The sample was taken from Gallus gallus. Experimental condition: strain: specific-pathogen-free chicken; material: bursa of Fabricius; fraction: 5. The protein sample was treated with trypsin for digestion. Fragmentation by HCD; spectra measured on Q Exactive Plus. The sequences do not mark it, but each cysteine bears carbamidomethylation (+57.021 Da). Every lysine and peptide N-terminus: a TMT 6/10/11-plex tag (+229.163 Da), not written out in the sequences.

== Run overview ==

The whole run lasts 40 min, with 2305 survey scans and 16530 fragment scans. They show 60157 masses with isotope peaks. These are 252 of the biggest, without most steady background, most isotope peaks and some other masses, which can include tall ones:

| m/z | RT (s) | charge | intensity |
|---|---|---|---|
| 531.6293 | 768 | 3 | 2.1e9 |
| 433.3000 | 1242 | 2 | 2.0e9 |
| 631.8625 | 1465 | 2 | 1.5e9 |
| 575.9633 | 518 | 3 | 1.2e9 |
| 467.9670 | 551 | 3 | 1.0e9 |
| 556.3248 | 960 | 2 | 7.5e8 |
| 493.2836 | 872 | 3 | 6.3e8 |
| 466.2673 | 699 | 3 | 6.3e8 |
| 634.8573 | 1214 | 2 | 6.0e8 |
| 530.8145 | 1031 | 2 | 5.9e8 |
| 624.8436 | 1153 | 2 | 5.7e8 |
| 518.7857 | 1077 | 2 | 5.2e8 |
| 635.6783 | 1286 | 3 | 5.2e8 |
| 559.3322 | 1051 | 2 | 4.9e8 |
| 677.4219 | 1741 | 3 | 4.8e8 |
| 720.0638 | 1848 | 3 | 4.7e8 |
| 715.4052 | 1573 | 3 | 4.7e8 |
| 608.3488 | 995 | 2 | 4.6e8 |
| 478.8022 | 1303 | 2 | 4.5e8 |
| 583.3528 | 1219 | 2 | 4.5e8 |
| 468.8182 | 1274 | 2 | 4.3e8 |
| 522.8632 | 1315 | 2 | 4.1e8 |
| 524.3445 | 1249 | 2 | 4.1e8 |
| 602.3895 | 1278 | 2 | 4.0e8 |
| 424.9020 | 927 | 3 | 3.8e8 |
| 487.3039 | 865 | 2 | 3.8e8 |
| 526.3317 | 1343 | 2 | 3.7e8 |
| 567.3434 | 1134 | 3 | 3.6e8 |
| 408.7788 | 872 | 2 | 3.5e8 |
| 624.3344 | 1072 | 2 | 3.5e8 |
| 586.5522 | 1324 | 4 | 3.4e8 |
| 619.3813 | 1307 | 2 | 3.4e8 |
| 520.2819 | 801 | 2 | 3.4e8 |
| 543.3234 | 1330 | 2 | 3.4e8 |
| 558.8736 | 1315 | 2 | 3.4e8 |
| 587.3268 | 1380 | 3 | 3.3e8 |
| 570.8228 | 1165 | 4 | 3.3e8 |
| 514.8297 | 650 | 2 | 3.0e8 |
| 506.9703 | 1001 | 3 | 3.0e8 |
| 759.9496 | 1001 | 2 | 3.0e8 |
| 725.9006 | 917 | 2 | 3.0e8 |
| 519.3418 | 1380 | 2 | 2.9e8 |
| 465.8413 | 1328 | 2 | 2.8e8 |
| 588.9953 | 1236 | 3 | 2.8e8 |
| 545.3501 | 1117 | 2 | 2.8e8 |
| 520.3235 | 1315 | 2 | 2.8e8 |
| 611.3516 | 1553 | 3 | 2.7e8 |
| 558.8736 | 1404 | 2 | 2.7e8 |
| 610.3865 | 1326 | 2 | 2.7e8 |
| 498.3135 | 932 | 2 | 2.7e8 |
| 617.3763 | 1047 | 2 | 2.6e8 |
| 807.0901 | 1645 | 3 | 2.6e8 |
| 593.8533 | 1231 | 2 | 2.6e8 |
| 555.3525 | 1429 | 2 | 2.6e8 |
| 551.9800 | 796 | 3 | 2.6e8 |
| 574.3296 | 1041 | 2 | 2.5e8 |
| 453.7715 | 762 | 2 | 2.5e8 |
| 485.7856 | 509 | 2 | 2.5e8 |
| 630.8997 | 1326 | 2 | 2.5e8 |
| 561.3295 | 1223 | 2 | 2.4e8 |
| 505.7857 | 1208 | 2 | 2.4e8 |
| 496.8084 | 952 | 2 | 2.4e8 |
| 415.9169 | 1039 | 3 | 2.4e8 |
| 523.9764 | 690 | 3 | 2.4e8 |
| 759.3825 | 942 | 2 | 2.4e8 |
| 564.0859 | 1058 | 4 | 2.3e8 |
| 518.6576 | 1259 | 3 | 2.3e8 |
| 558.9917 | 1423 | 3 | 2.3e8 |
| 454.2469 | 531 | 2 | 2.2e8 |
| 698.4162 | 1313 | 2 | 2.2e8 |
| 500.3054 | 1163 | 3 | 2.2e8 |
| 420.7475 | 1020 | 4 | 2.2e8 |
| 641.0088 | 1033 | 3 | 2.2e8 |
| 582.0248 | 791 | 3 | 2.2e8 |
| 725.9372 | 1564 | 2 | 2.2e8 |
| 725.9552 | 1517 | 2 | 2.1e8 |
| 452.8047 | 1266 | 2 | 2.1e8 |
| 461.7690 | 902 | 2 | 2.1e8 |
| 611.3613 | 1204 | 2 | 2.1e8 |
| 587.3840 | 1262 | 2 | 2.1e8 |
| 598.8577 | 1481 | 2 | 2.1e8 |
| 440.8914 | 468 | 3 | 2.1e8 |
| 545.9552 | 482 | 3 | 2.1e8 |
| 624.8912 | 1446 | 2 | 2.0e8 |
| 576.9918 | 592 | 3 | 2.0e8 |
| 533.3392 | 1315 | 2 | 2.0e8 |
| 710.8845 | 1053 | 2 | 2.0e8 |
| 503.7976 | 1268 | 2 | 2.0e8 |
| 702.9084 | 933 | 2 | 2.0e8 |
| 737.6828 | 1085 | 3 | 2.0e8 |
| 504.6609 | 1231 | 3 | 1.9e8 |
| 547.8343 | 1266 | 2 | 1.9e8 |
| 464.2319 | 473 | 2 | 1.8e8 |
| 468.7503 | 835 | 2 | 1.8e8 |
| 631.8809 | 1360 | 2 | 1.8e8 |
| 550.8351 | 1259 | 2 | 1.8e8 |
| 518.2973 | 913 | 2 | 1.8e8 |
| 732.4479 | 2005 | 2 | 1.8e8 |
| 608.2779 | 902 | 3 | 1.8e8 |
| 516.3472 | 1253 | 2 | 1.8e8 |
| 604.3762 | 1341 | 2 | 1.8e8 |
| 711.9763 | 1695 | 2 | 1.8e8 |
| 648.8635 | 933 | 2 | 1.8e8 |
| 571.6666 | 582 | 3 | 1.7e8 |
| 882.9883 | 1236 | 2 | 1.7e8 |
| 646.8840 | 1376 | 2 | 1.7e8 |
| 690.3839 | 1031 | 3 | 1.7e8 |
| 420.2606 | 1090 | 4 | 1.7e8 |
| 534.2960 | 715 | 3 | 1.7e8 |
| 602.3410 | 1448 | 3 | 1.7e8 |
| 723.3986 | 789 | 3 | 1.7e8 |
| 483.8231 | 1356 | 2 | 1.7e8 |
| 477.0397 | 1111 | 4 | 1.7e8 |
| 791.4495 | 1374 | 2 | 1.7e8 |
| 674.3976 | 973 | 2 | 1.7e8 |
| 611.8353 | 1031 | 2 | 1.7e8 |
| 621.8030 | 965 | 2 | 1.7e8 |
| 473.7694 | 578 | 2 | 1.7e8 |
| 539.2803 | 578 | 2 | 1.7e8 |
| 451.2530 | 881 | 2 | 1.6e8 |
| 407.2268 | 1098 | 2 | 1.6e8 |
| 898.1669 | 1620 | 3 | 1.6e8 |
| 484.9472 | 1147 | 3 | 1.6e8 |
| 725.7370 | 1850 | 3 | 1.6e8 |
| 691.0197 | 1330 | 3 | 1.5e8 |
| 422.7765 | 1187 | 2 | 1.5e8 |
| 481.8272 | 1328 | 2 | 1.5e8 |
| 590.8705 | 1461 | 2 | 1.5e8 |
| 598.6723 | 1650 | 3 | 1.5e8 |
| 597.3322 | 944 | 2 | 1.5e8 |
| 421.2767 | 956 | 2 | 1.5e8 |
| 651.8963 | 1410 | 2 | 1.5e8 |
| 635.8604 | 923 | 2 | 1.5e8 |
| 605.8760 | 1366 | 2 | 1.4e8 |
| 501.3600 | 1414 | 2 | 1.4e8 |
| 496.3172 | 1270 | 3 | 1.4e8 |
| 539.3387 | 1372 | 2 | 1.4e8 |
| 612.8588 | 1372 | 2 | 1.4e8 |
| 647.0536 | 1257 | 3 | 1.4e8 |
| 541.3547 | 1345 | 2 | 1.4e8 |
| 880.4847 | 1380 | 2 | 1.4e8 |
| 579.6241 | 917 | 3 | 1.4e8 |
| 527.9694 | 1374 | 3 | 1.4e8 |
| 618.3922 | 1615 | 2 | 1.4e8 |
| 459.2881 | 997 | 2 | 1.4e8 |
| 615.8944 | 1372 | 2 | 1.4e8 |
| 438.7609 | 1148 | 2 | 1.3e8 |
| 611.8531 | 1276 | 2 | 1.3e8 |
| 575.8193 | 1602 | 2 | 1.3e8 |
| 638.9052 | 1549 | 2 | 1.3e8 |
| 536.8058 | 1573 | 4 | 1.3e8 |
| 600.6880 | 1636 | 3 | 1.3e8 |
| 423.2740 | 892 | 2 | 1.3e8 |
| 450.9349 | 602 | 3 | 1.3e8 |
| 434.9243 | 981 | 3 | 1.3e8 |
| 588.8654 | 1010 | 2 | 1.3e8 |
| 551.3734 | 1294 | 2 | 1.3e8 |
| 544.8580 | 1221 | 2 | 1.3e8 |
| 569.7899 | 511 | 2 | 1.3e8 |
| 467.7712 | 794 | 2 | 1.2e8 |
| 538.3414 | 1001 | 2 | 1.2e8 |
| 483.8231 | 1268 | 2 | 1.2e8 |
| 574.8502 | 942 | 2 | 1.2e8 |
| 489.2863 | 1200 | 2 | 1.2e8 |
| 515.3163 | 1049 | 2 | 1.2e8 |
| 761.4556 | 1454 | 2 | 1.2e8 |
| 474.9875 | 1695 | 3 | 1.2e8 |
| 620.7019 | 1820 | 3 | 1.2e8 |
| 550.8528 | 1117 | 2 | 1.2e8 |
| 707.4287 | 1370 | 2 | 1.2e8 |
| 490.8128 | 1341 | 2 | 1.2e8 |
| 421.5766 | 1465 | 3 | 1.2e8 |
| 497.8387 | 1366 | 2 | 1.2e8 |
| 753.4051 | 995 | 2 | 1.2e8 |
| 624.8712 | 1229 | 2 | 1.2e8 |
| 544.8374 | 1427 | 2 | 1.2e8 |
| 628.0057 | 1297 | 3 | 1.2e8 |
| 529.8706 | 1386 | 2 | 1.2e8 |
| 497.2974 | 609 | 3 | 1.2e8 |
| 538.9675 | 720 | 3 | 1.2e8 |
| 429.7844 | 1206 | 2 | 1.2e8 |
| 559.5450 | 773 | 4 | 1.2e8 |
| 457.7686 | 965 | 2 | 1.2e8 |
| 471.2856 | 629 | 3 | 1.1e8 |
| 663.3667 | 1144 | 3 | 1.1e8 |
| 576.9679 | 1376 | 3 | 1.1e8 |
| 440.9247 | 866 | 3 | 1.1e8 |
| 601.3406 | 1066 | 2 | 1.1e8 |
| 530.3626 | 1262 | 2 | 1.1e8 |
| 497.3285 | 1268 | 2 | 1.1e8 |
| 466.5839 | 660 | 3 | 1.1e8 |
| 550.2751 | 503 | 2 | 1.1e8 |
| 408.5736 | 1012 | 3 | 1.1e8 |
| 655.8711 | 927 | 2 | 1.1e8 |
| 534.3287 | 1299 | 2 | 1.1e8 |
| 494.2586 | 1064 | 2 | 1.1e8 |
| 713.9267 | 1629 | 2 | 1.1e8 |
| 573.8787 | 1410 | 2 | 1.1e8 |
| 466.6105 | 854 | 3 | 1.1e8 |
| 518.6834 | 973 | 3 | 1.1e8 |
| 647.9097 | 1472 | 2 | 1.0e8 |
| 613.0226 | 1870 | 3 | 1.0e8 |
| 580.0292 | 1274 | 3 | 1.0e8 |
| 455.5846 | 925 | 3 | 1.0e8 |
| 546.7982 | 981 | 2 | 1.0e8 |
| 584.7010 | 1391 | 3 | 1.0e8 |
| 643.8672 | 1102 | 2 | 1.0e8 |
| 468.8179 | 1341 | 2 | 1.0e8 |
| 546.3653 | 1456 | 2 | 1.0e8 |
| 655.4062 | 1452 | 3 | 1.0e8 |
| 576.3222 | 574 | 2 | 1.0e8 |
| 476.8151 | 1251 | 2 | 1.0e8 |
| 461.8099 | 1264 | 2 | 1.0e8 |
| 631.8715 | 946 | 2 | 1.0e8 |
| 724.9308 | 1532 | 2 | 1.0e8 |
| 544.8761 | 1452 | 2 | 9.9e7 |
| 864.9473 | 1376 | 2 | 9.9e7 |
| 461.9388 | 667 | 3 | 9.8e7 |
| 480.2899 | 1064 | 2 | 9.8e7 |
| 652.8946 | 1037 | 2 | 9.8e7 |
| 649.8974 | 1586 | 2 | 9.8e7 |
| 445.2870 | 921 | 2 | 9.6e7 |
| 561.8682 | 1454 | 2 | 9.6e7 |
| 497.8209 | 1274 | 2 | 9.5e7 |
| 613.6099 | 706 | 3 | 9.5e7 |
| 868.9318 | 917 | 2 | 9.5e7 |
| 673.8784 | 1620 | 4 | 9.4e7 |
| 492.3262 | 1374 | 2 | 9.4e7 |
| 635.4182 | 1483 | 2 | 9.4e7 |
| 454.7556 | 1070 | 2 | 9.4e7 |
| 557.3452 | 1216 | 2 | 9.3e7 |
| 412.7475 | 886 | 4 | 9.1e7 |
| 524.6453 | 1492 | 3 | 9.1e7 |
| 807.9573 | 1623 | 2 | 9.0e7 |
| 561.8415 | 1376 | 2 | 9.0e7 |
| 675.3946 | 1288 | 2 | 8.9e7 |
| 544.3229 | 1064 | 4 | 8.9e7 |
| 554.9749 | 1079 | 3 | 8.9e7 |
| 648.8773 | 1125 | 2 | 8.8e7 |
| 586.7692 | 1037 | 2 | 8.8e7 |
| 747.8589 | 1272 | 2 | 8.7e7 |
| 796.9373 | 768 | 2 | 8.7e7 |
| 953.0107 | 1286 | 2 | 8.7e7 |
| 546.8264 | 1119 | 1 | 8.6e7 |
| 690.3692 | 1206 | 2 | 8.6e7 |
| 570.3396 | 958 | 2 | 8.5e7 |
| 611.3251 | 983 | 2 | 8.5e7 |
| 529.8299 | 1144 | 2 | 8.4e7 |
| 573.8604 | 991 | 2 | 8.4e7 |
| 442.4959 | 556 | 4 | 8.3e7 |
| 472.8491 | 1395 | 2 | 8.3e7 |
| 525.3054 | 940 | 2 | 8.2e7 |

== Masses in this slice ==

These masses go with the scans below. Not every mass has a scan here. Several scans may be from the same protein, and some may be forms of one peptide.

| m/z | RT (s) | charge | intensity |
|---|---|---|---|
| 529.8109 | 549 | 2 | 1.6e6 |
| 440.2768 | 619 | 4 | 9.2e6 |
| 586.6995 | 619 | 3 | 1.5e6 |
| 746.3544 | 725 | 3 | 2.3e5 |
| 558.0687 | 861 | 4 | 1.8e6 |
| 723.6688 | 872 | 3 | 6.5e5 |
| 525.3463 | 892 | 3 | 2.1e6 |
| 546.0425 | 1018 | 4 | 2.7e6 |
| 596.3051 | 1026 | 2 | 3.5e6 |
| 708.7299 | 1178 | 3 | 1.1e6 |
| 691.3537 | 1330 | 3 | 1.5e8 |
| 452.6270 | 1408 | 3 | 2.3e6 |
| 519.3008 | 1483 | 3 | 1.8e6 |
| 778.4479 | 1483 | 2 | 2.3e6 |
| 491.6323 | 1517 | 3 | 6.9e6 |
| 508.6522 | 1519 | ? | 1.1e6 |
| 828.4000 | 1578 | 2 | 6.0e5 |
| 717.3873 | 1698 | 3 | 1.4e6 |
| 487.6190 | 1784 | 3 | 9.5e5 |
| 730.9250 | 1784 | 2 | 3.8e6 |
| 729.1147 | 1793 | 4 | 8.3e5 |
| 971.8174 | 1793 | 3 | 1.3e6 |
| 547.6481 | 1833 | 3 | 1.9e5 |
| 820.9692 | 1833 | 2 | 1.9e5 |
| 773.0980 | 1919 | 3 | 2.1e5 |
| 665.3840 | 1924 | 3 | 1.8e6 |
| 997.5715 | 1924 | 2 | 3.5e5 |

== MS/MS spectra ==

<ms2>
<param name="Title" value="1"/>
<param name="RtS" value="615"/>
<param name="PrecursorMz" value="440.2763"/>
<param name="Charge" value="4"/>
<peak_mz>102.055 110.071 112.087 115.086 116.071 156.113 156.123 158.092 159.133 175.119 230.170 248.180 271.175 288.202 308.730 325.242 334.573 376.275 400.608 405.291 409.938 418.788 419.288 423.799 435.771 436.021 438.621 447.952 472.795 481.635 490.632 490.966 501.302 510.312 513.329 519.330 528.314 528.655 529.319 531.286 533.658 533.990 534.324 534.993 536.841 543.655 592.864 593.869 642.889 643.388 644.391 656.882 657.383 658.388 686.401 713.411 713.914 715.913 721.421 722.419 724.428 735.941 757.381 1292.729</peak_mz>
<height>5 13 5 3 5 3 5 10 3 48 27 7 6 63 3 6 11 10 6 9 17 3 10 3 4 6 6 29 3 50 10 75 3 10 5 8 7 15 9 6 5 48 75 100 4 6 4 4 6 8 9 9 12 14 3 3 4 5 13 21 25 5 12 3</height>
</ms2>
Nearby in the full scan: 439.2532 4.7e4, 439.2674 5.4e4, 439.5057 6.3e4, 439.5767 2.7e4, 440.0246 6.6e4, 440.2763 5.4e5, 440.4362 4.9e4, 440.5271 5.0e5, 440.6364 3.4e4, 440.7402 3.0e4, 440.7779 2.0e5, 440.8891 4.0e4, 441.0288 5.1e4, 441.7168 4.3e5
Peak identities: {"y(1)": 175.119, "y(2)": 288.202, "y(4)": 531.286, "y(6)": 757.381, "b(3)^3": 334.573, "b(5)^3": 409.938, "b(6)^3": 447.952, "b(7)^2": 735.941, "b(7)^3": 490.966, "b(8)^3": 528.655, "y(1)-NH3": 158.092, "y(2)-NH3": 271.175, "p-H2O^4": 435.771, "p-NH3^4": 436.021, "imm. E": 102.055, "imm. R-NH3": 112.087, "tag ion": 230.170}
Shortlist:
  GKKPENELR 0.95

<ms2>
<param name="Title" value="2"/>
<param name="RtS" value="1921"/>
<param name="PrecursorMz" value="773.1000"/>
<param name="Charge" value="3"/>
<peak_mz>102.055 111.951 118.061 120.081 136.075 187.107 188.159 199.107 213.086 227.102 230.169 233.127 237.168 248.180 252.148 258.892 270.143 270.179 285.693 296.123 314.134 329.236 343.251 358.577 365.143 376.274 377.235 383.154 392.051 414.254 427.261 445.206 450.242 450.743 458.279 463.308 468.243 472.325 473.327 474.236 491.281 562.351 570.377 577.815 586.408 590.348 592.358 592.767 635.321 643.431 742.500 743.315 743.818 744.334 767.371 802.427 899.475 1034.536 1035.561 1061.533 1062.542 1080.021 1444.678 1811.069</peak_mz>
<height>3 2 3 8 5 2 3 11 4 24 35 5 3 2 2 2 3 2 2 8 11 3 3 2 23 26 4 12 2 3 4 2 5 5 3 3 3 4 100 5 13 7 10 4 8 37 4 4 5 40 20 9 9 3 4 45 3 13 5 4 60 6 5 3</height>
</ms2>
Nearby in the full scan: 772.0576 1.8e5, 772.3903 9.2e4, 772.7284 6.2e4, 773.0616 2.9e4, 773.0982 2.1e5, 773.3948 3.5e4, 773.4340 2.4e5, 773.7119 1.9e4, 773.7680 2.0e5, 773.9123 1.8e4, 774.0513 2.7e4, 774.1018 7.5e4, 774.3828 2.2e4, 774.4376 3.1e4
Peak identities: {"y(1)": 376.274, "y(2)": 473.327, "y(2)^2": 237.168, "y(3)": 586.408, "y(4)": 643.431, "y(5)": 742.500, "b(1)": 377.235, "b(2)": 491.281, "b(3)": 590.348, "b(5)": 802.427, "b(6)": 899.475, "b(7)": 1062.542, "b(11)-H2O": 1444.678, "a(3)": 562.351, "internal PE-CO": 199.107, "internal PD": 213.086, "internal PE": 227.102, "internal IVG": 270.179, "internal PES-H2O": 296.123, "internal PES": 314.134, "imm. E": 102.055, "imm. F": 120.081, "imm. Y": 136.075, "tag ion": 230.169}
Shortlist:
  FNVPDPYPESSIVGLPK 0.99

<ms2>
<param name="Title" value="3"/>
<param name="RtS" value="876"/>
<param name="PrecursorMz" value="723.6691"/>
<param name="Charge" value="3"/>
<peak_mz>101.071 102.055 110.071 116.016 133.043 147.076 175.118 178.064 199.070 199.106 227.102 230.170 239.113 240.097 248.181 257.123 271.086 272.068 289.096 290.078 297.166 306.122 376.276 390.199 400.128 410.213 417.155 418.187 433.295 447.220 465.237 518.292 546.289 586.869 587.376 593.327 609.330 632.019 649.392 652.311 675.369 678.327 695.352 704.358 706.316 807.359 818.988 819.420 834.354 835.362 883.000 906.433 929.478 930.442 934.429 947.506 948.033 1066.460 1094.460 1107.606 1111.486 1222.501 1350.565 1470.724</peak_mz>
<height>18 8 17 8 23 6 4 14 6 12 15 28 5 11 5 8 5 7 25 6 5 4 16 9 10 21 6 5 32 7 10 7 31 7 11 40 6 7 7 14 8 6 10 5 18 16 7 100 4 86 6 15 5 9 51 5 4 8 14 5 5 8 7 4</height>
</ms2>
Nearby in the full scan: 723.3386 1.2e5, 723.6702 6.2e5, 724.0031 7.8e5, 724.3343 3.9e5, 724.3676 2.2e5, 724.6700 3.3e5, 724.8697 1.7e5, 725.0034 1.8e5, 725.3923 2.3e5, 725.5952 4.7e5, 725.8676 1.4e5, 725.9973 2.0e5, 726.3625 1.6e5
Peak identities: {"y(1)": 376.276, "y(2)": 433.295, "y(3)": 593.327, "y(3)^2": 297.166, "y(5)": 819.420, "y(5)^2": 410.213, "b(1)": 390.199, "b(2)": 447.220, "b(3)": 546.289, "b(4)": 706.316, "b(5)": 835.362, "b(6)": 934.429, "b(7)": 1094.460, "b(9)": 1350.565, "y(4)-H2O": 704.358, "y(6)-H2O^2": 465.237, "a(3)": 518.292, "a(4)": 678.327, "a(6)": 906.433, "a(7)": 1066.460, "internal PE-CO": 199.106, "internal PE": 227.102, "internal QQ": 257.123, "internal CE-H2O": 272.068, "internal CQ": 289.096, "internal CE": 290.078, "internal CQQ": 417.155, "imm. Q": 101.071, "imm. E": 102.055, "imm. C(cam)": 133.043, "tag ion": 230.170}
Shortlist:
  CGVCEVCQQPECGK 0.99

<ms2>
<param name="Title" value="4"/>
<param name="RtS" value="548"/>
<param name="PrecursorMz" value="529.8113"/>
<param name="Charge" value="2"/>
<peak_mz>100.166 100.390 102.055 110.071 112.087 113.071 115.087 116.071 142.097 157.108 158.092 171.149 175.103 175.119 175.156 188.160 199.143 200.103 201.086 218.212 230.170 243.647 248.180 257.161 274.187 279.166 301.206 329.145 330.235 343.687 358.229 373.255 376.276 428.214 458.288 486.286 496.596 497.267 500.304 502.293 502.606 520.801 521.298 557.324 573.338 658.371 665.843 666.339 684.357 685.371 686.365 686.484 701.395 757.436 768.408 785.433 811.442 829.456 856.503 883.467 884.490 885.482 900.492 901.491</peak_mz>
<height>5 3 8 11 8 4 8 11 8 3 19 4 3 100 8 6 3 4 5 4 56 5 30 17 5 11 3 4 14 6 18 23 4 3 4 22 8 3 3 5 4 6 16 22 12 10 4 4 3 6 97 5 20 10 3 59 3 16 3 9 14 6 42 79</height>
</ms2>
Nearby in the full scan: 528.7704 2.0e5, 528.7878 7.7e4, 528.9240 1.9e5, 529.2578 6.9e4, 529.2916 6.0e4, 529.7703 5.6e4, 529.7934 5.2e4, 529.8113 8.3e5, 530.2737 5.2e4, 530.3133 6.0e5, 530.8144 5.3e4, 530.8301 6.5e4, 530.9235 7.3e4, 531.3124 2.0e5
Peak identities: {"y(1)": 175.119, "y(2)": 274.187, "y(3)": 373.255, "y(4)": 502.293, "y(5)": 573.338, "y(6)": 701.395, "b(1)": 358.229, "b(2)": 486.286, "b(3)": 557.324, "b(4)": 686.365, "b(5)": 785.433, "y(1)-H2O": 157.108, "y(1)-NH3": 158.092, "y(2)-NH3": 257.161, "y(6)-NH3": 684.357, "b(5)-NH3": 768.408, "a(1)": 330.235, "a(2)": 458.288, "a(4)": 658.371, "a(5)": 757.436, "p-H2O^2": 520.801, "p-NH3^2": 521.298, "internal VV-CO": 171.149, "internal VV": 199.143, "internal QA": 200.103, "internal AE": 201.086, "internal QAE": 329.145, "internal QAEV": 428.214, "imm. E": 102.055, "imm. R-NH3": 112.087, "tag ion": 230.170}
Shortlist:
  QQAEVVR 0.99

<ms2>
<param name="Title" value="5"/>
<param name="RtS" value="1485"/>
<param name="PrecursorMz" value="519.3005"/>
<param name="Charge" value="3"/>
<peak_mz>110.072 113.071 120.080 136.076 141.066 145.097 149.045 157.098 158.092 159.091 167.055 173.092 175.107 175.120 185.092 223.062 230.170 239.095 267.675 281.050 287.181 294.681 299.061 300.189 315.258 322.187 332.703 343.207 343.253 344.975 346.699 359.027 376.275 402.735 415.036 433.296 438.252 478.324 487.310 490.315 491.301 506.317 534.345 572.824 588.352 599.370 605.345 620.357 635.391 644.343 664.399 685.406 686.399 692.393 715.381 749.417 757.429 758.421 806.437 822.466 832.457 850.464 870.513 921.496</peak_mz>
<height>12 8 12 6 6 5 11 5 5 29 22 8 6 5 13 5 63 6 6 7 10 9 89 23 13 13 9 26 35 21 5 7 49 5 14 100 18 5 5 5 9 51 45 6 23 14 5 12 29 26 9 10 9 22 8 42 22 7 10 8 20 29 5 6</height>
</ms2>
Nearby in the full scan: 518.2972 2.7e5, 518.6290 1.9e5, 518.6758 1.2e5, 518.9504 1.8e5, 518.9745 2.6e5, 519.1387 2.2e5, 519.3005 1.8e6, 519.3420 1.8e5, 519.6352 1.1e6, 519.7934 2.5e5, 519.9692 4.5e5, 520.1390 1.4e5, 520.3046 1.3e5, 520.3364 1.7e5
Peak identities: {"y(1)": 376.275, "y(2)": 433.296, "y(3)": 534.345, "y(3)^2": 267.675, "y(4)": 635.391, "b(1)": 343.253, "b(2)": 506.317, "b(3)": 692.393, "b(4)": 749.417, "b(5)": 850.464, "b(6)": 921.496, "b(5)-H2O": 832.457, "a(1)": 315.258, "a(2)": 478.324, "a(3)": 664.399, "a(5)": 822.466, "internal TA-CO": 145.097, "internal TA": 173.092, "imm. Y": 136.076, "imm. W": 159.091, "tag ion": 230.170}
Shortlist:
  IYWGTATTGK 0.99

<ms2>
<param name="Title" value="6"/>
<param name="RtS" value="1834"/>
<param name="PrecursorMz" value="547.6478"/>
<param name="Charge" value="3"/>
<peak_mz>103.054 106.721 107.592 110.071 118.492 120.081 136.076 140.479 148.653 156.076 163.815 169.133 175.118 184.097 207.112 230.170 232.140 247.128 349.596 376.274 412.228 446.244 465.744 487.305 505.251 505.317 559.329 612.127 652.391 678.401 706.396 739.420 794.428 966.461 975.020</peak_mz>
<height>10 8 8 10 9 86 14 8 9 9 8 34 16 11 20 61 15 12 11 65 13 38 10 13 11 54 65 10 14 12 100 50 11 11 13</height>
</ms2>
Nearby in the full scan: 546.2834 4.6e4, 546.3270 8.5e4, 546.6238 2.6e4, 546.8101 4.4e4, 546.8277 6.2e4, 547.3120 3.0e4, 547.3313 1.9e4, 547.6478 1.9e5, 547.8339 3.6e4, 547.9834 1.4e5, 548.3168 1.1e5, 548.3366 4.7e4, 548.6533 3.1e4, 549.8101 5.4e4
Peak identities: {"y(1)": 376.274, "y(2)": 505.317, "y(3)": 652.391, "y(4)": 739.420, "b(2)": 446.244, "b(3)": 559.329, "b(4)": 706.396, "y(2)-H2O": 487.305, "a(4)": 678.401, "imm. F": 120.081, "tag ion": 230.170}
Shortlist:
  SELFPVSFEK 0.99

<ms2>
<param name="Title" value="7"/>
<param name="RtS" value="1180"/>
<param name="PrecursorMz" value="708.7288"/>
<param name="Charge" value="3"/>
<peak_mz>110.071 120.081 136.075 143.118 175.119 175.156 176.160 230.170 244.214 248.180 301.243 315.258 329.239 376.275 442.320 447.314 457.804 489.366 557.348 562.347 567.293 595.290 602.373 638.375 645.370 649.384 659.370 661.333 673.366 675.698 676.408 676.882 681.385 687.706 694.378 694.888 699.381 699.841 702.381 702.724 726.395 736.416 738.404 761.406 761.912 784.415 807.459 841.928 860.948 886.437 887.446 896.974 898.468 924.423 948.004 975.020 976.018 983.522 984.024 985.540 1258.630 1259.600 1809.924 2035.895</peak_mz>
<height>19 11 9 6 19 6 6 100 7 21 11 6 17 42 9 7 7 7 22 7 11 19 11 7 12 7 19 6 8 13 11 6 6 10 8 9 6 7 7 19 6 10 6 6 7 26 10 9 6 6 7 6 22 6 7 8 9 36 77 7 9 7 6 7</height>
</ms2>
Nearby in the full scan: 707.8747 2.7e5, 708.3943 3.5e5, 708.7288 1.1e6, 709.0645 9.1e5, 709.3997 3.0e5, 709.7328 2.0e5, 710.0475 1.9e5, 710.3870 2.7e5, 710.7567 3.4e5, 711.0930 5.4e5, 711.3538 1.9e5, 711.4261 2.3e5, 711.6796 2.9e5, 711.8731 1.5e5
Peak identities: {"y(1)": 376.275, "y(2)": 562.347, "y(3)": 649.384, "y(4)": 736.416, "y(5)": 807.459, "y(9)^2": 784.415, "y(10)^2": 841.928, "y(11)^2": 898.468, "b(1)": 329.239, "b(2)": 442.320, "b(3)": 557.348, "b(4)^2": 457.804, "b(7)^2": 659.370, "b(8)^2": 694.888, "b(9)^2": 738.404, "a(1)": 301.243, "p-H2O^3": 702.724, "tag ion": 230.170}
Shortlist:
  VIDKNCEASSWK 0.99

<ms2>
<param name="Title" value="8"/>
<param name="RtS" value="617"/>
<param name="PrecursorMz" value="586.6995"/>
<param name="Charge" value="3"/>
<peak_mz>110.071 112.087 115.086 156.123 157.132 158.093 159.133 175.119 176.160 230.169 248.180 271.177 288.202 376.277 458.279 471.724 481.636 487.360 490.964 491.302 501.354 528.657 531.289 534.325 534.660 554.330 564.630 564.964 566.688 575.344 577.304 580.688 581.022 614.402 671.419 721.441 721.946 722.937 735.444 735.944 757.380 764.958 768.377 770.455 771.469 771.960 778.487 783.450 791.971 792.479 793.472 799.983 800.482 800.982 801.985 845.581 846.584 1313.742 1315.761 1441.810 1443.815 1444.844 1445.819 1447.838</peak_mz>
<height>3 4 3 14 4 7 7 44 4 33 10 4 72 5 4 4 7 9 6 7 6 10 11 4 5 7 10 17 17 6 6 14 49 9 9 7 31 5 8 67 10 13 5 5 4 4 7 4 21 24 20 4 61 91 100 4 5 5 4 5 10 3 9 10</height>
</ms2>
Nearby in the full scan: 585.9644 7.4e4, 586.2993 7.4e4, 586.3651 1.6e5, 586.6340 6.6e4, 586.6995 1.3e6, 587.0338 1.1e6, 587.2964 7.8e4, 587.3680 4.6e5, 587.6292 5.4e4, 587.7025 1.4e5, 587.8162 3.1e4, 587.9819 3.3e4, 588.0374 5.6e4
Same neutral mass as scan 1, in a different charge state and at about the same time. Shared peaks include scan 1's b(7)^2, y(1), y(2), y(4) and y(6).
Peak identities: {"y(1)": 175.119, "y(2)": 288.202, "y(4)": 531.289, "y(6)": 757.380, "y(8)^3": 491.302, "b(3)^2": 501.354, "b(5)^2": 614.402, "b(6)^2": 671.419, "b(7)^2": 735.944, "b(8)^2": 792.479, "y(1)-NH3": 158.093, "y(2)-NH3": 271.177, "p-H2O^3": 580.688, "p-NH3^3": 581.022, "imm. R-NH3": 112.087, "tag ion": 230.169}
Shortlist:
  GKKPENELR 0.95

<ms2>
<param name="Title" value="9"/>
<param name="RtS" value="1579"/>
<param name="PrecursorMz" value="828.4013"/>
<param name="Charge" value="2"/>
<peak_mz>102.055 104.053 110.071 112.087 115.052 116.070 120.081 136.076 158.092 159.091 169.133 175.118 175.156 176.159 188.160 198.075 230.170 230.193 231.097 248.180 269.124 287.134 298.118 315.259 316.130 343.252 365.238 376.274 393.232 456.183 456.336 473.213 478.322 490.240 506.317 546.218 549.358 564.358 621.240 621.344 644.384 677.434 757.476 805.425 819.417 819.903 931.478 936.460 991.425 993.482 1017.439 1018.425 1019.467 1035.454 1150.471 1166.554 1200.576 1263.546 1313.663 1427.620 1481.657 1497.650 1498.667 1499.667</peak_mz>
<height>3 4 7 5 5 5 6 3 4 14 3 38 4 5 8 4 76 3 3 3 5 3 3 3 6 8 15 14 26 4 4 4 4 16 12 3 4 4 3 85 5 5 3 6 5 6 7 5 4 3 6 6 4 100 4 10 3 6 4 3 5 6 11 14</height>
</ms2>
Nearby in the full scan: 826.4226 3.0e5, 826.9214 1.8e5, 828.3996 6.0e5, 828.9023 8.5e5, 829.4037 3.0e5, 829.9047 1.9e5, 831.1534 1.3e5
Peak identities: {"y(1)": 175.118, "y(3)": 490.240, "y(8)": 1035.454, "y(9)": 1150.471, "y(10)": 1263.546, "b(1)": 393.232, "b(2)": 506.317, "b(3)": 621.344, "b(5)": 805.425, "b(6)": 936.460, "b(8)": 1166.554, "b(10)": 1481.657, "y(1)-NH3": 158.092, "y(2)-NH3": 287.134, "y(3)-NH3": 473.213, "y(8)-H2O": 1017.439, "y(8)-NH3": 1018.425, "a(1)": 365.238, "a(2)": 478.322, "internal TE": 231.097, "internal EW-H2O": 298.118, "internal EW": 316.130, "internal TEWE": 546.218, "imm. E": 102.055, "imm. M": 104.053, "imm. R-NH3": 112.087, "imm. Y": 136.076, "imm. W": 159.091, "tag ion": 230.170}
Shortlist:
  YLDPSMTEWER 0.99

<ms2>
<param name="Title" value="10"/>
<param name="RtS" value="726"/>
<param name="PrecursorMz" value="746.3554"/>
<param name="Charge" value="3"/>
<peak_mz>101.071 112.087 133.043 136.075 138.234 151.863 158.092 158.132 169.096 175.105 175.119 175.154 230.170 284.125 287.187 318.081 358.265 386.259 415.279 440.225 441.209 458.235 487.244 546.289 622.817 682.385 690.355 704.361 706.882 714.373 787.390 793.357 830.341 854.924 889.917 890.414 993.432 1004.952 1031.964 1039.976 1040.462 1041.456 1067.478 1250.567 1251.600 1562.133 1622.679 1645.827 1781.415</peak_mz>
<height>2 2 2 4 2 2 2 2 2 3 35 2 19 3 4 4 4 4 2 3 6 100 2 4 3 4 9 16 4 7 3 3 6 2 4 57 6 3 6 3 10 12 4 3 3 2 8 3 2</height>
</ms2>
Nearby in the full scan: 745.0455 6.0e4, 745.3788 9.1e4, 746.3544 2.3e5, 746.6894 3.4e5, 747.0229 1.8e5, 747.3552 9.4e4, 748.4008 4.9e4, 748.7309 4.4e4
Peak identities: {"y(1)": 175.119, "y(4)": 458.235, "y(7)": 830.341, "y(9)^2": 622.817, "b(1)": 287.187, "b(2)": 386.259, "b(3)": 546.289, "b(5)": 793.357, "b(7)": 993.432, "b(9)^2": 704.361, "b(12)^2": 890.414, "b(15)^2": 1031.964, "y(1)-NH3": 158.092, "y(4)-H2O": 440.225, "y(4)-NH3": 441.209, "a(2)": 358.265, "internal PA": 169.096, "internal DPA": 284.125, "imm. R-NH3": 112.087, "imm. C(cam)": 133.043, "tag ion": 230.170}
Shortlist:
  GVCSCAEGKPCDPADR 0.99

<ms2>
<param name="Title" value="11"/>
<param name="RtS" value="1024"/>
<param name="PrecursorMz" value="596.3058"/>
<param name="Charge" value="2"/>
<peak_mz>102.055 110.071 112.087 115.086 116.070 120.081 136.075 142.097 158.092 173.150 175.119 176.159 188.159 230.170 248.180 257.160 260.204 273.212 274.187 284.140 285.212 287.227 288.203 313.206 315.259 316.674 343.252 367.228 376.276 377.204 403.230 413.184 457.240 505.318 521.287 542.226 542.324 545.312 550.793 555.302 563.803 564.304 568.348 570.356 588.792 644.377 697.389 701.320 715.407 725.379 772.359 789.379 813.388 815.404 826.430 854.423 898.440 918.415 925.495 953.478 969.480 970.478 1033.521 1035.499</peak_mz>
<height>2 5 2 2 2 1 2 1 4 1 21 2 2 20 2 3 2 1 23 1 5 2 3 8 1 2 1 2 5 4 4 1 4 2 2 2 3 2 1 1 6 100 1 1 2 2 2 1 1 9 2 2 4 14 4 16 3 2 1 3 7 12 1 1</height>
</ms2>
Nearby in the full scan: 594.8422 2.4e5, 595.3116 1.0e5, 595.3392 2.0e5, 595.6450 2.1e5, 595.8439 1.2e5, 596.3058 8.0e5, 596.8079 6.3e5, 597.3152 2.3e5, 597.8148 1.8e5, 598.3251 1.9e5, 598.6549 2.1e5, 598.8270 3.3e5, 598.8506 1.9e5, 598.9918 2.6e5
Peak identities: {"y(1)": 175.119, "y(2)": 274.187, "y(3)": 403.230, "y(6)": 815.404, "b(1)": 377.204, "b(4)": 789.379, "b(5)": 918.415, "y(1)-NH3": 158.092, "y(2)-NH3": 257.160, "y(5)-NH3": 701.320, "b(4)-CH4SO": 725.379, "b(5)-CH4SO": 854.423, "p-CH4SO^2": 564.304, "internal PWE": 413.184, "internal PWEE": 542.226, "imm. E": 102.055, "imm. R-NH3": 112.087, "tag ion": 230.170}
Shortlist:
  M[Oxidation]PWEEVR 0.95

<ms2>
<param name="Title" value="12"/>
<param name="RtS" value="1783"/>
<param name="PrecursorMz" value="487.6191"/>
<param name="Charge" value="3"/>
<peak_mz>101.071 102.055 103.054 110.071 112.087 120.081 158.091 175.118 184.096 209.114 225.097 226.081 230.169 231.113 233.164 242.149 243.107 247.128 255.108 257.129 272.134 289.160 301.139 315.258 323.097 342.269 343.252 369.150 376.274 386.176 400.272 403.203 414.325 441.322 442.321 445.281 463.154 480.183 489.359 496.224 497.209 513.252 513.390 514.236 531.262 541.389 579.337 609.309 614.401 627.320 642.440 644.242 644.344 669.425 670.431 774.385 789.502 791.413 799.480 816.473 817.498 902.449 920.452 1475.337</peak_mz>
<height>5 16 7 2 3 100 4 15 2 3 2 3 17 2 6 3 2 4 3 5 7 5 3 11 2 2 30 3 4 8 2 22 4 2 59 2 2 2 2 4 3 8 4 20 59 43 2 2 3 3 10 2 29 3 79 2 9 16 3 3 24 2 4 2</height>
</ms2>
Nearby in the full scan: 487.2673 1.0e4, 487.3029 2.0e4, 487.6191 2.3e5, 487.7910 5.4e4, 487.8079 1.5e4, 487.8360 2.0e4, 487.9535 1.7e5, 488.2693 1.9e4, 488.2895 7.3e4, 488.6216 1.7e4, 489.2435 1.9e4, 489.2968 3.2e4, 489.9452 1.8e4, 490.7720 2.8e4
Peak identities: {"y(1)": 175.118, "y(2)": 289.160, "y(3)": 403.203, "y(4)": 531.262, "y(5)": 644.344, "y(6)": 791.413, "y(7)": 920.452, "b(1)": 343.252, "b(2)": 442.321, "b(3)": 541.389, "b(4)": 670.431, "b(5)": 817.498, "y(1)-NH3": 158.091, "y(2)-NH3": 272.134, "y(3)-NH3": 386.176, "y(4)-H2O": 513.252, "y(4)-NH3": 514.236, "y(5)-NH3": 627.320, "y(6)-NH3": 774.385, "y(7)-H2O": 902.449, "b(5)-H2O": 799.480, "a(1)": 315.258, "a(2)": 414.325, "a(3)": 513.390, "a(4)": 642.440, "a(5)": 789.502, "internal LQ": 242.149, "internal QN": 243.107, "imm. Q": 101.071, "imm. E": 102.055, "imm. R-NH3": 112.087, "imm. F": 120.081, "tag ion": 230.169}
Shortlist:
  IVVEFLQNNR 0.99

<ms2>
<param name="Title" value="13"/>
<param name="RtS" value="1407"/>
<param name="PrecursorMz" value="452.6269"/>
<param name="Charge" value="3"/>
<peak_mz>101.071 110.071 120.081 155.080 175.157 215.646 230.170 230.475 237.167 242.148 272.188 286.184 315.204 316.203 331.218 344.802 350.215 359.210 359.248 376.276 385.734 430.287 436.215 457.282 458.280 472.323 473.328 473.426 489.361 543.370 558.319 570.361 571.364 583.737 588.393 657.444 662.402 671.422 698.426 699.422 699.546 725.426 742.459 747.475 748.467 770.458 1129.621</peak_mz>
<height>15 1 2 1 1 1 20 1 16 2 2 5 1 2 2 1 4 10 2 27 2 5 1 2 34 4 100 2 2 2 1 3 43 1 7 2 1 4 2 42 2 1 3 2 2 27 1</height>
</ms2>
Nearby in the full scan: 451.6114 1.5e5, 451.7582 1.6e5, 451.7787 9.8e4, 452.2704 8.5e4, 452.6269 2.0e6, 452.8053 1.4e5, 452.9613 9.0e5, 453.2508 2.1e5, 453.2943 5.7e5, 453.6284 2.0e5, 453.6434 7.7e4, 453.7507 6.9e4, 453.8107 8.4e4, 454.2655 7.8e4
Peak identities: {"y(1)": 376.276, "y(2)": 473.328, "y(2)^2": 237.167, "b(2)": 458.280, "b(5)": 770.458, "y(1)-NH3": 359.248, "a(2)": 430.287, "internal LQ": 242.148, "imm. Q": 101.071, "tag ion": 230.170}
Shortlist:
  LDALQLPK 0.30
  LDLAQLPK 0.15
  other 0.55

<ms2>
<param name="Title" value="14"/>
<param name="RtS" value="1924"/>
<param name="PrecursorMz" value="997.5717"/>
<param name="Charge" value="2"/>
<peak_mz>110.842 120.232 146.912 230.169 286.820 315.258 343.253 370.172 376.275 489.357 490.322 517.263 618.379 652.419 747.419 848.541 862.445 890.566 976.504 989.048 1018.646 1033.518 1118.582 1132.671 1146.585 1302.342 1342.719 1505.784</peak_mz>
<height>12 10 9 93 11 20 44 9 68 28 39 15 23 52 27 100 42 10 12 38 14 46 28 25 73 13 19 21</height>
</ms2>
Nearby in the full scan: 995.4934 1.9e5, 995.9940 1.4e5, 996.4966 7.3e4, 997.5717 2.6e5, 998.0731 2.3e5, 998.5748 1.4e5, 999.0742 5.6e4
Peak identities: {"y(1)": 376.275, "y(2)": 489.357, "y(3)": 652.419, "y(5)": 848.541, "y(7)": 1018.646, "y(8)": 1132.671, "b(1)": 343.253, "b(2)": 490.322, "b(3)": 618.379, "b(4)": 747.419, "b(5)": 862.445, "b(6)": 976.504, "b(7)": 1033.518, "b(8)": 1146.585, "b(10)": 1342.719, "b(11)": 1505.784, "a(1)": 315.258, "p-NH3^2": 989.048, "tag ion": 230.169}
Shortlist:
  LFQEDNGLPVYLK 0.99

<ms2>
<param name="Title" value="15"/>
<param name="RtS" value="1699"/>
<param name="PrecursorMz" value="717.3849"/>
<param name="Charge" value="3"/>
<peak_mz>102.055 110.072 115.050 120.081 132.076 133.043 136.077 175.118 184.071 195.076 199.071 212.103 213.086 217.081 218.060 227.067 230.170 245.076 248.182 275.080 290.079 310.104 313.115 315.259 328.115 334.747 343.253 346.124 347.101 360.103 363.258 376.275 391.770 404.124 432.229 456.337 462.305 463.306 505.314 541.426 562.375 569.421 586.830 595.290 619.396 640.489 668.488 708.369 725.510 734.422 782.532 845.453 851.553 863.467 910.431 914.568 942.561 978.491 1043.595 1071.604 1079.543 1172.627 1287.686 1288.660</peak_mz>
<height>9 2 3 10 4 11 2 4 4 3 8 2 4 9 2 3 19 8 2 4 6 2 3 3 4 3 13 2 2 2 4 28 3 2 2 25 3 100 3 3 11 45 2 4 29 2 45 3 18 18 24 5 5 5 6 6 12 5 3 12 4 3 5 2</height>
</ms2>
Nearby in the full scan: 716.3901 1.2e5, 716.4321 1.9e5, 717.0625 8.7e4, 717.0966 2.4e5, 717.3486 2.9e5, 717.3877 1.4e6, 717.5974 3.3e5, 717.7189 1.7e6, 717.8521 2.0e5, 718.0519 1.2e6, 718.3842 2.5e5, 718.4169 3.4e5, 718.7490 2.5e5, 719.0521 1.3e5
Peak identities: {"y(1)": 376.275, "y(2)": 463.306, "y(3)": 562.375, "y(4)": 619.396, "y(5)": 734.422, "y(6)": 863.467, "y(7)": 978.491, "y(8)": 1079.543, "b(1)": 343.253, "b(2)": 456.337, "b(3)": 569.421, "b(4)": 668.488, "b(5)": 725.510, "b(6)": 782.532, "b(7)": 942.561, "b(8)": 1071.604, "b(10)": 1287.686, "y(6)-H2O": 845.453, "a(1)": 315.259, "a(3)": 541.426, "a(7)": 914.568, "internal GG": 115.050, "internal TD-H2O": 199.071, "internal TD": 217.081, "internal GC": 218.060, "internal DE-H2O": 227.067, "internal DE": 245.076, "internal GGC": 275.080, "internal CE": 290.079, "internal ETD-H2O": 328.115, "internal ETD": 346.124, "internal GCE": 347.101, "internal DED": 360.103, "internal GGCE": 404.124, "imm. E": 102.055, "imm. C(cam)": 133.043, "tag ion": 230.170}
Shortlist:
  LLLVGGCETDEDGVSK 0.99

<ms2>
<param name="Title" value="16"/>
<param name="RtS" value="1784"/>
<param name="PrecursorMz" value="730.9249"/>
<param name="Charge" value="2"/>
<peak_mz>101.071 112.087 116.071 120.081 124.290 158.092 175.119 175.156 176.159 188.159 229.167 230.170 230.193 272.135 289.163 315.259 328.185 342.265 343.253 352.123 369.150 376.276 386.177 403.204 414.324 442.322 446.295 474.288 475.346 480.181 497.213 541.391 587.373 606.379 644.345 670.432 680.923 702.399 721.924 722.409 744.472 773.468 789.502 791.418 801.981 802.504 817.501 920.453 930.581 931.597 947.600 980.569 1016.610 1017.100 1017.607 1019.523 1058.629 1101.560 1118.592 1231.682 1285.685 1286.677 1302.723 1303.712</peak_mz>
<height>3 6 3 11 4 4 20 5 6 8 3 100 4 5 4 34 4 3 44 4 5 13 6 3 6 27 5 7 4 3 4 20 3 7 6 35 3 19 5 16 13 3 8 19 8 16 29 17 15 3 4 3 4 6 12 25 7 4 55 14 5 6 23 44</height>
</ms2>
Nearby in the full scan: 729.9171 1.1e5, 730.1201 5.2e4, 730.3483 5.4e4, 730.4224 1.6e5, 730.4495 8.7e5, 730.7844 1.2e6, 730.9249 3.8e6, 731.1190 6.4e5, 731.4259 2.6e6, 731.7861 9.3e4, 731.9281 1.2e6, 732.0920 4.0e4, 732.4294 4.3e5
The same neutral mass as scan 12, at another charge and at about the same time. Recurring here: scan 12's b(4), b(5), y(1), y(2), y(3), y(5), y(6) and y(7).
Peak identities: {"y(1)": 175.119, "y(2)": 289.163, "y(3)": 403.204, "y(5)": 644.345, "y(6)": 791.418, "y(7)": 920.453, "y(8)": 1019.523, "y(9)": 1118.592, "b(1)": 343.253, "b(2)": 442.322, "b(3)": 541.391, "b(4)": 670.432, "b(5)": 817.501, "b(6)": 930.581, "y(1)-NH3": 158.092, "y(2)-NH3": 272.135, "y(3)-NH3": 386.177, "y(9)-NH3": 1101.560, "a(1)": 315.259, "a(2)": 414.324, "a(5)": 789.502, "p-H2O^2": 721.924, "p-NH3^2": 722.409, "internal VVE": 328.185, "imm. Q": 101.071, "imm. R-NH3": 112.087, "imm. F": 120.081, "tag ion": 230.170}
Shortlist:
  IVVEFLQNNR 0.99

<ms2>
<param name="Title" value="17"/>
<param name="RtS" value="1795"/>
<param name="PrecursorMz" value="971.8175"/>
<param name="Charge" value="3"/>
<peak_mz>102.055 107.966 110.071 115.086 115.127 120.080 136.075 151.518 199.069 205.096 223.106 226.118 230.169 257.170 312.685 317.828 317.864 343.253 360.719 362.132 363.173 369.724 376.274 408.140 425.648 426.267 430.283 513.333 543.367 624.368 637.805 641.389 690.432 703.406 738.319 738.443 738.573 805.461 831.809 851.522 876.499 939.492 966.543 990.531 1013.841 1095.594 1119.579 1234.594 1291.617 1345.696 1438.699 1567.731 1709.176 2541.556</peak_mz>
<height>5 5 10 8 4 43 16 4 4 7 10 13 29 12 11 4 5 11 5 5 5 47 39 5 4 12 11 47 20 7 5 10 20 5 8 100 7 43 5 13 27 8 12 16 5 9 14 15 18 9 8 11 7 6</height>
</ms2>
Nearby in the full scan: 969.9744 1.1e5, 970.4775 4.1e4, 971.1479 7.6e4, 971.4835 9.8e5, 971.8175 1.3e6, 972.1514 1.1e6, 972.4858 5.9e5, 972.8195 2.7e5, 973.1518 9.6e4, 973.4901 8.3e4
Peak identities: {"y(1)": 376.274, "y(2)": 513.333, "y(2)^2": 257.170, "y(3)": 641.389, "y(4)": 738.443, "y(4)^2": 369.724, "y(5)": 851.522, "y(5)^2": 426.267, "y(6)": 966.543, "y(7)": 1095.594, "y(9)": 1345.696, "b(1)": 343.253, "b(2)": 430.283, "b(3)": 543.367, "b(4)": 690.432, "b(5)": 805.461, "b(6)": 876.499, "b(7)": 990.531, "b(8)": 1119.579, "b(9)": 1234.594, "b(10)": 1291.617, "b(11)": 1438.699, "b(12)": 1567.731, "y(3)-NH3": 624.368, "y(3)-NH3^2": 312.685, "internal GF": 205.096, "internal PQ": 226.118, "internal PQH": 363.173, "internal YED": 408.140, "imm. E": 102.055, "imm. H": 110.071, "imm. F": 120.080, "imm. Y": 136.075, "tag ion": 230.169}
Shortlist:
  LSIFDANEDGFESYEDLPQHK with an M+1 precursor 0.99

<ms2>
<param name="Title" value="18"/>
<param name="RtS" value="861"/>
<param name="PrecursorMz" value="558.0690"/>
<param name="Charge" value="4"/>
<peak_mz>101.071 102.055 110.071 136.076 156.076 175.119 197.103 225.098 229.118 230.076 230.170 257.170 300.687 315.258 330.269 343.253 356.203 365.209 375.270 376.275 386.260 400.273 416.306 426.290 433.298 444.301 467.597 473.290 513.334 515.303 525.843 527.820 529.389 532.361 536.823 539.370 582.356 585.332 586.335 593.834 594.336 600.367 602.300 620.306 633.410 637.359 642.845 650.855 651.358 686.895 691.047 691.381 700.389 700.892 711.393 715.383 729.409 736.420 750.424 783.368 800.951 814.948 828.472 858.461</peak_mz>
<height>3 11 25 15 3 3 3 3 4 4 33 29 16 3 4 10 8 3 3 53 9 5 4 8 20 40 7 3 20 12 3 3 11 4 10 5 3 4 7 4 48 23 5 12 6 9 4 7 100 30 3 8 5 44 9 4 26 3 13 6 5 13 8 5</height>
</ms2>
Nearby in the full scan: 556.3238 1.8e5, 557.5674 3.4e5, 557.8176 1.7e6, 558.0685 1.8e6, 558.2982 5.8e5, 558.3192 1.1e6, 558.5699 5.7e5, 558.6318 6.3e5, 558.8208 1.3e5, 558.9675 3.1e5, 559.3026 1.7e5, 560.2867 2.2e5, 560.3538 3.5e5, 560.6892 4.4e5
Peak identities: {"y(1)": 376.275, "y(2)": 513.334, "y(2)^2": 257.170, "y(3)": 600.367, "y(3)^2": 300.687, "y(4)": 729.409, "y(4)^2": 365.209, "y(5)": 828.472, "b(2)": 386.260, "b(3)": 515.303, "b(4)": 586.335, "b(5)": 715.383, "b(6)^2": 536.823, "b(7)^2": 594.336, "b(8)^2": 651.358, "b(9)^2": 700.892, "b(10)^2": 750.424, "b(11)^2": 814.948, "b(12)^2": 858.461, "y(3)-H2O": 582.356, "y(4)-H2O": 711.393, "y(4)-H2O^2": 356.203, "b(6)-H2O^2": 527.820, "b(7)-H2O^2": 585.332, "b(8)-NH3^2": 642.845, "internal SH-CO": 197.103, "internal SH": 225.098, "internal VE": 229.118, "internal DN": 230.076, "internal KD": 473.290, "imm. E": 102.055, "imm. H": 110.071, "tag ion": 230.170}
Shortlist:
  GVEAEKDNVVESHK with an M+1 precursor 0.99

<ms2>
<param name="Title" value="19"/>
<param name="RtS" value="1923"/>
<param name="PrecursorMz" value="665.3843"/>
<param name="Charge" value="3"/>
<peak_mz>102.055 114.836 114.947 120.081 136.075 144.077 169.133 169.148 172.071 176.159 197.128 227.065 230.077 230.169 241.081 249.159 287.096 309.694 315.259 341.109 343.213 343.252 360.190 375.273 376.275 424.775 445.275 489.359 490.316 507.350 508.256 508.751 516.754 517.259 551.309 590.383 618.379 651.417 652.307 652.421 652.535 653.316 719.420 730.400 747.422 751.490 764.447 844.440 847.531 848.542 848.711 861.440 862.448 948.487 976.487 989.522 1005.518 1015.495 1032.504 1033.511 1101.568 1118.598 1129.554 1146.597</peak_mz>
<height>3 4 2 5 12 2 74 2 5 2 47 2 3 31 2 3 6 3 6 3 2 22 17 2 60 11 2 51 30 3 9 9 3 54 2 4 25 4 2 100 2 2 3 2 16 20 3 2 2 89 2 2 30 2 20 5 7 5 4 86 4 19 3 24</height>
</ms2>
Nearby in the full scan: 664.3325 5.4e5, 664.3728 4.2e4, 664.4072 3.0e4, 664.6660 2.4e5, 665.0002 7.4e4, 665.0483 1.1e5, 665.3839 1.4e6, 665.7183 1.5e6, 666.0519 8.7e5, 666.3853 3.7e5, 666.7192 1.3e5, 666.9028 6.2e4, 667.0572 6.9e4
Same neutral mass as scan 14, in a different charge state and at about the same time. Recurring here: scan 14's b(5), b(6), b(7), b(8), y(1), y(2), y(3) and y(5).
Peak identities: {"y(1)": 376.275, "y(2)": 489.359, "y(3)": 652.421, "y(4)": 751.490, "y(5)": 848.542, "y(5)^2": 424.775, "b(1)": 343.252, "b(2)": 490.316, "b(3)": 618.379, "b(4)": 747.422, "b(5)": 862.448, "b(6)": 976.487, "b(7)": 1033.511, "b(8)": 1146.597, "b(4)-NH3": 730.400, "b(5)-H2O": 844.440, "b(7)-H2O": 1015.495, "a(1)": 315.259, "a(3)": 590.383, "a(7)": 1005.518, "a(8)": 1118.598, "internal NG-CO": 144.077, "internal PV-CO": 169.133, "internal NG": 172.071, "internal PV": 197.128, "internal DN": 230.077, "internal DNG": 287.096, "internal PVY": 360.190, "imm. E": 102.055, "imm. F": 120.081, "imm. Y": 136.075, "tag ion": 230.169}
Shortlist:
  LFQEDNGLPVYLK 0.99

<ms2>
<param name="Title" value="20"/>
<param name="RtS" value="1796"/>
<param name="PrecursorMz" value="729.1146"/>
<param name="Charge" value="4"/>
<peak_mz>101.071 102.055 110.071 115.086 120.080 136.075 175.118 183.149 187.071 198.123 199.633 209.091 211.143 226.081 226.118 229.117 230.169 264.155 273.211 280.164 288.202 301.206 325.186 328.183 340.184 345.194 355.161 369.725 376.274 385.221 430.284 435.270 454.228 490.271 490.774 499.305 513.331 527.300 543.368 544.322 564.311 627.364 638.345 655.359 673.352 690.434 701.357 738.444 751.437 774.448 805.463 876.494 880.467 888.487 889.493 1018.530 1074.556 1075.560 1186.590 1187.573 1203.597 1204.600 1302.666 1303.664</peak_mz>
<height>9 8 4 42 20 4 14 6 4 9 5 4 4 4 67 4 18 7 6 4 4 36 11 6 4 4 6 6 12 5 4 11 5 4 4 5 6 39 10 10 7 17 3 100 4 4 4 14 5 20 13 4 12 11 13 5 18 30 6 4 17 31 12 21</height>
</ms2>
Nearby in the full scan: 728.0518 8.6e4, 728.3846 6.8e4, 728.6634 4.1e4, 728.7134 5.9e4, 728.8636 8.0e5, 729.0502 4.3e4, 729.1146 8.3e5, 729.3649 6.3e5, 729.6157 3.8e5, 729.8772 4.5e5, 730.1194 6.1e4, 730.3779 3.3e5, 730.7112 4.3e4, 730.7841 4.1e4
Peak identities: {"y(1)": 376.274, "y(2)": 513.331, "y(4)": 738.444, "y(4)^2": 369.725, "y(9)^2": 673.352, "b(2)": 430.284, "b(3)": 543.368, "b(4)": 690.434, "b(5)": 805.463, "b(6)": 876.494, "imm. Q": 101.071, "imm. E": 102.055, "imm. H": 110.071, "imm. F": 120.080, "imm. Y": 136.075, "tag ion": 230.169}
Shortlist:
  LSIFDANEDGFESYEDLPQHK with an M+1 precursor 0.90

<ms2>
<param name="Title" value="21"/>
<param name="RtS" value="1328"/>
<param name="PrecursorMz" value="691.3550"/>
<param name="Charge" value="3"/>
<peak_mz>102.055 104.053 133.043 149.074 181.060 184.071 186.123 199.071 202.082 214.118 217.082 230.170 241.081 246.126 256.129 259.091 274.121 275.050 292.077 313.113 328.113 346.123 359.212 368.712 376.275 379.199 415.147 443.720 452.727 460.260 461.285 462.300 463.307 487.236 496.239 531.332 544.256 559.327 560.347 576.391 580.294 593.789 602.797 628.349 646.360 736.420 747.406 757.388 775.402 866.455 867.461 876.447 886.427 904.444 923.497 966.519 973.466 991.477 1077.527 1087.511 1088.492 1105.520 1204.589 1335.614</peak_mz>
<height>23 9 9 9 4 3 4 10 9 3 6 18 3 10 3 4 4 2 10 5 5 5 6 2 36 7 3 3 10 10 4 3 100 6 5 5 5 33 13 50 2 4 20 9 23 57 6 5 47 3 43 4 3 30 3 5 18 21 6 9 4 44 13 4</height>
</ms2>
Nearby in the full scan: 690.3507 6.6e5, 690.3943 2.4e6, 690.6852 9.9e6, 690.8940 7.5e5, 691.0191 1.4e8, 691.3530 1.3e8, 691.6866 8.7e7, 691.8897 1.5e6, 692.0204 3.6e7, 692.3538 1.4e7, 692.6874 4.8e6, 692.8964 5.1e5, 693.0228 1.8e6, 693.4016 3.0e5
Peak identities: none
Shortlist: no reliable match

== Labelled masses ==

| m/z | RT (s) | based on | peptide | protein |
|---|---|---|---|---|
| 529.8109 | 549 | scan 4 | QQAEVVR | HARS1 |
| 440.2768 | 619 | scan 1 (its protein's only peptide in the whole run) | GKKPENELR | DHRS7 (rests on one peptide) |
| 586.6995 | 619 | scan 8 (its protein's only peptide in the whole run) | GKKPENELR | DHRS7 (rests on one peptide) |
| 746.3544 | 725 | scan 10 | GVCSCAEGKPCDPADR | DNMT1 |
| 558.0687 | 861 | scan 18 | GVEAEKDNVVESHK with an M+1 precursor | TTF2 |
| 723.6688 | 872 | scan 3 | CGVCEVCQQPECGK | DNMT1 |
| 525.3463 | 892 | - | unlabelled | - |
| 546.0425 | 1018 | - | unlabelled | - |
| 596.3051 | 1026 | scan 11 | M[Oxidation]PWEEVR | HARS1 |
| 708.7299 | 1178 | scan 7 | VIDKNCEASSWK | TTF2 |
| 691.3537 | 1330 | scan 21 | unlabelled | - |
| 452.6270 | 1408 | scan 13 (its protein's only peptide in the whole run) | LDALQLPK (only a guess) | FBXL18, if the peptide is right (rests on one peptide) |
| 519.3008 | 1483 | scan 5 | IYWGTATTGK | YARS1 |
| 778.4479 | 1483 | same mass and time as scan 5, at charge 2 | IYWGTATTGK | YARS1 |
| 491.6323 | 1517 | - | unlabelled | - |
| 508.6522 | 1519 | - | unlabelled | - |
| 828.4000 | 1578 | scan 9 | YLDPSMTEWER | GPATCH1 |
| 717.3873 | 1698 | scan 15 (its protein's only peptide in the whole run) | LLLVGGCETDEDGVSK | NBAS (rests on one peptide) |
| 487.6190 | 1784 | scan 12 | IVVEFLQNNR | DNMT1 |
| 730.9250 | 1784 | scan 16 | IVVEFLQNNR | DNMT1 |
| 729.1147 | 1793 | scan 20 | LSIFDANEDGFESYEDLPQHK with an M+1 precursor | DNMT1 |
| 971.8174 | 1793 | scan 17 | LSIFDANEDGFESYEDLPQHK with an M+1 precursor | DNMT1 |
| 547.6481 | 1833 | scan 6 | SELFPVSFEK | TTF2 |
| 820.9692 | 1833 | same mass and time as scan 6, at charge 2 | SELFPVSFEK | TTF2 |
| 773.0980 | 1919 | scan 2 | FNVPDPYPESSIVGLPK | GPATCH1 |
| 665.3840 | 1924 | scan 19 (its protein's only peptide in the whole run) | LFQEDNGLPVYLK | COX7A2 (rests on one peptide) |
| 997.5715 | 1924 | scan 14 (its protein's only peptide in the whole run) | LFQEDNGLPVYLK | COX7A2 (rests on one peptide) |

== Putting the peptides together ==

- Scans 2 and 9: 2 peptides of G-patch domain containing 1 (GPATCH1, A0A8V1A4T5). These scans cover residues 533-543 and 622-638 of its 928 residues.
- Scans 3, 10, 12, 16, 17 and 20: 4 peptides of DNA (cytosine-5)-methyltransferase 1 (DNMT1, Q92072). These scans cover residues 297-317, 422-431, 565-578 and 1389-1404 of its 1537 residues.
- Scans 4 and 11: 2 peptides of histidine--tRNA ligase (HARS1, A0A8V0YJZ5). These scans cover residues 9-15 and 240-246 of its 501 residues.
- Scans 6, 7 and 18: 3 peptides of Transcription termination factor 2 (TTF2, A0A8V0XP21). These scans cover residues 130-141, 155-168 and 251-260 of its 1178 residues.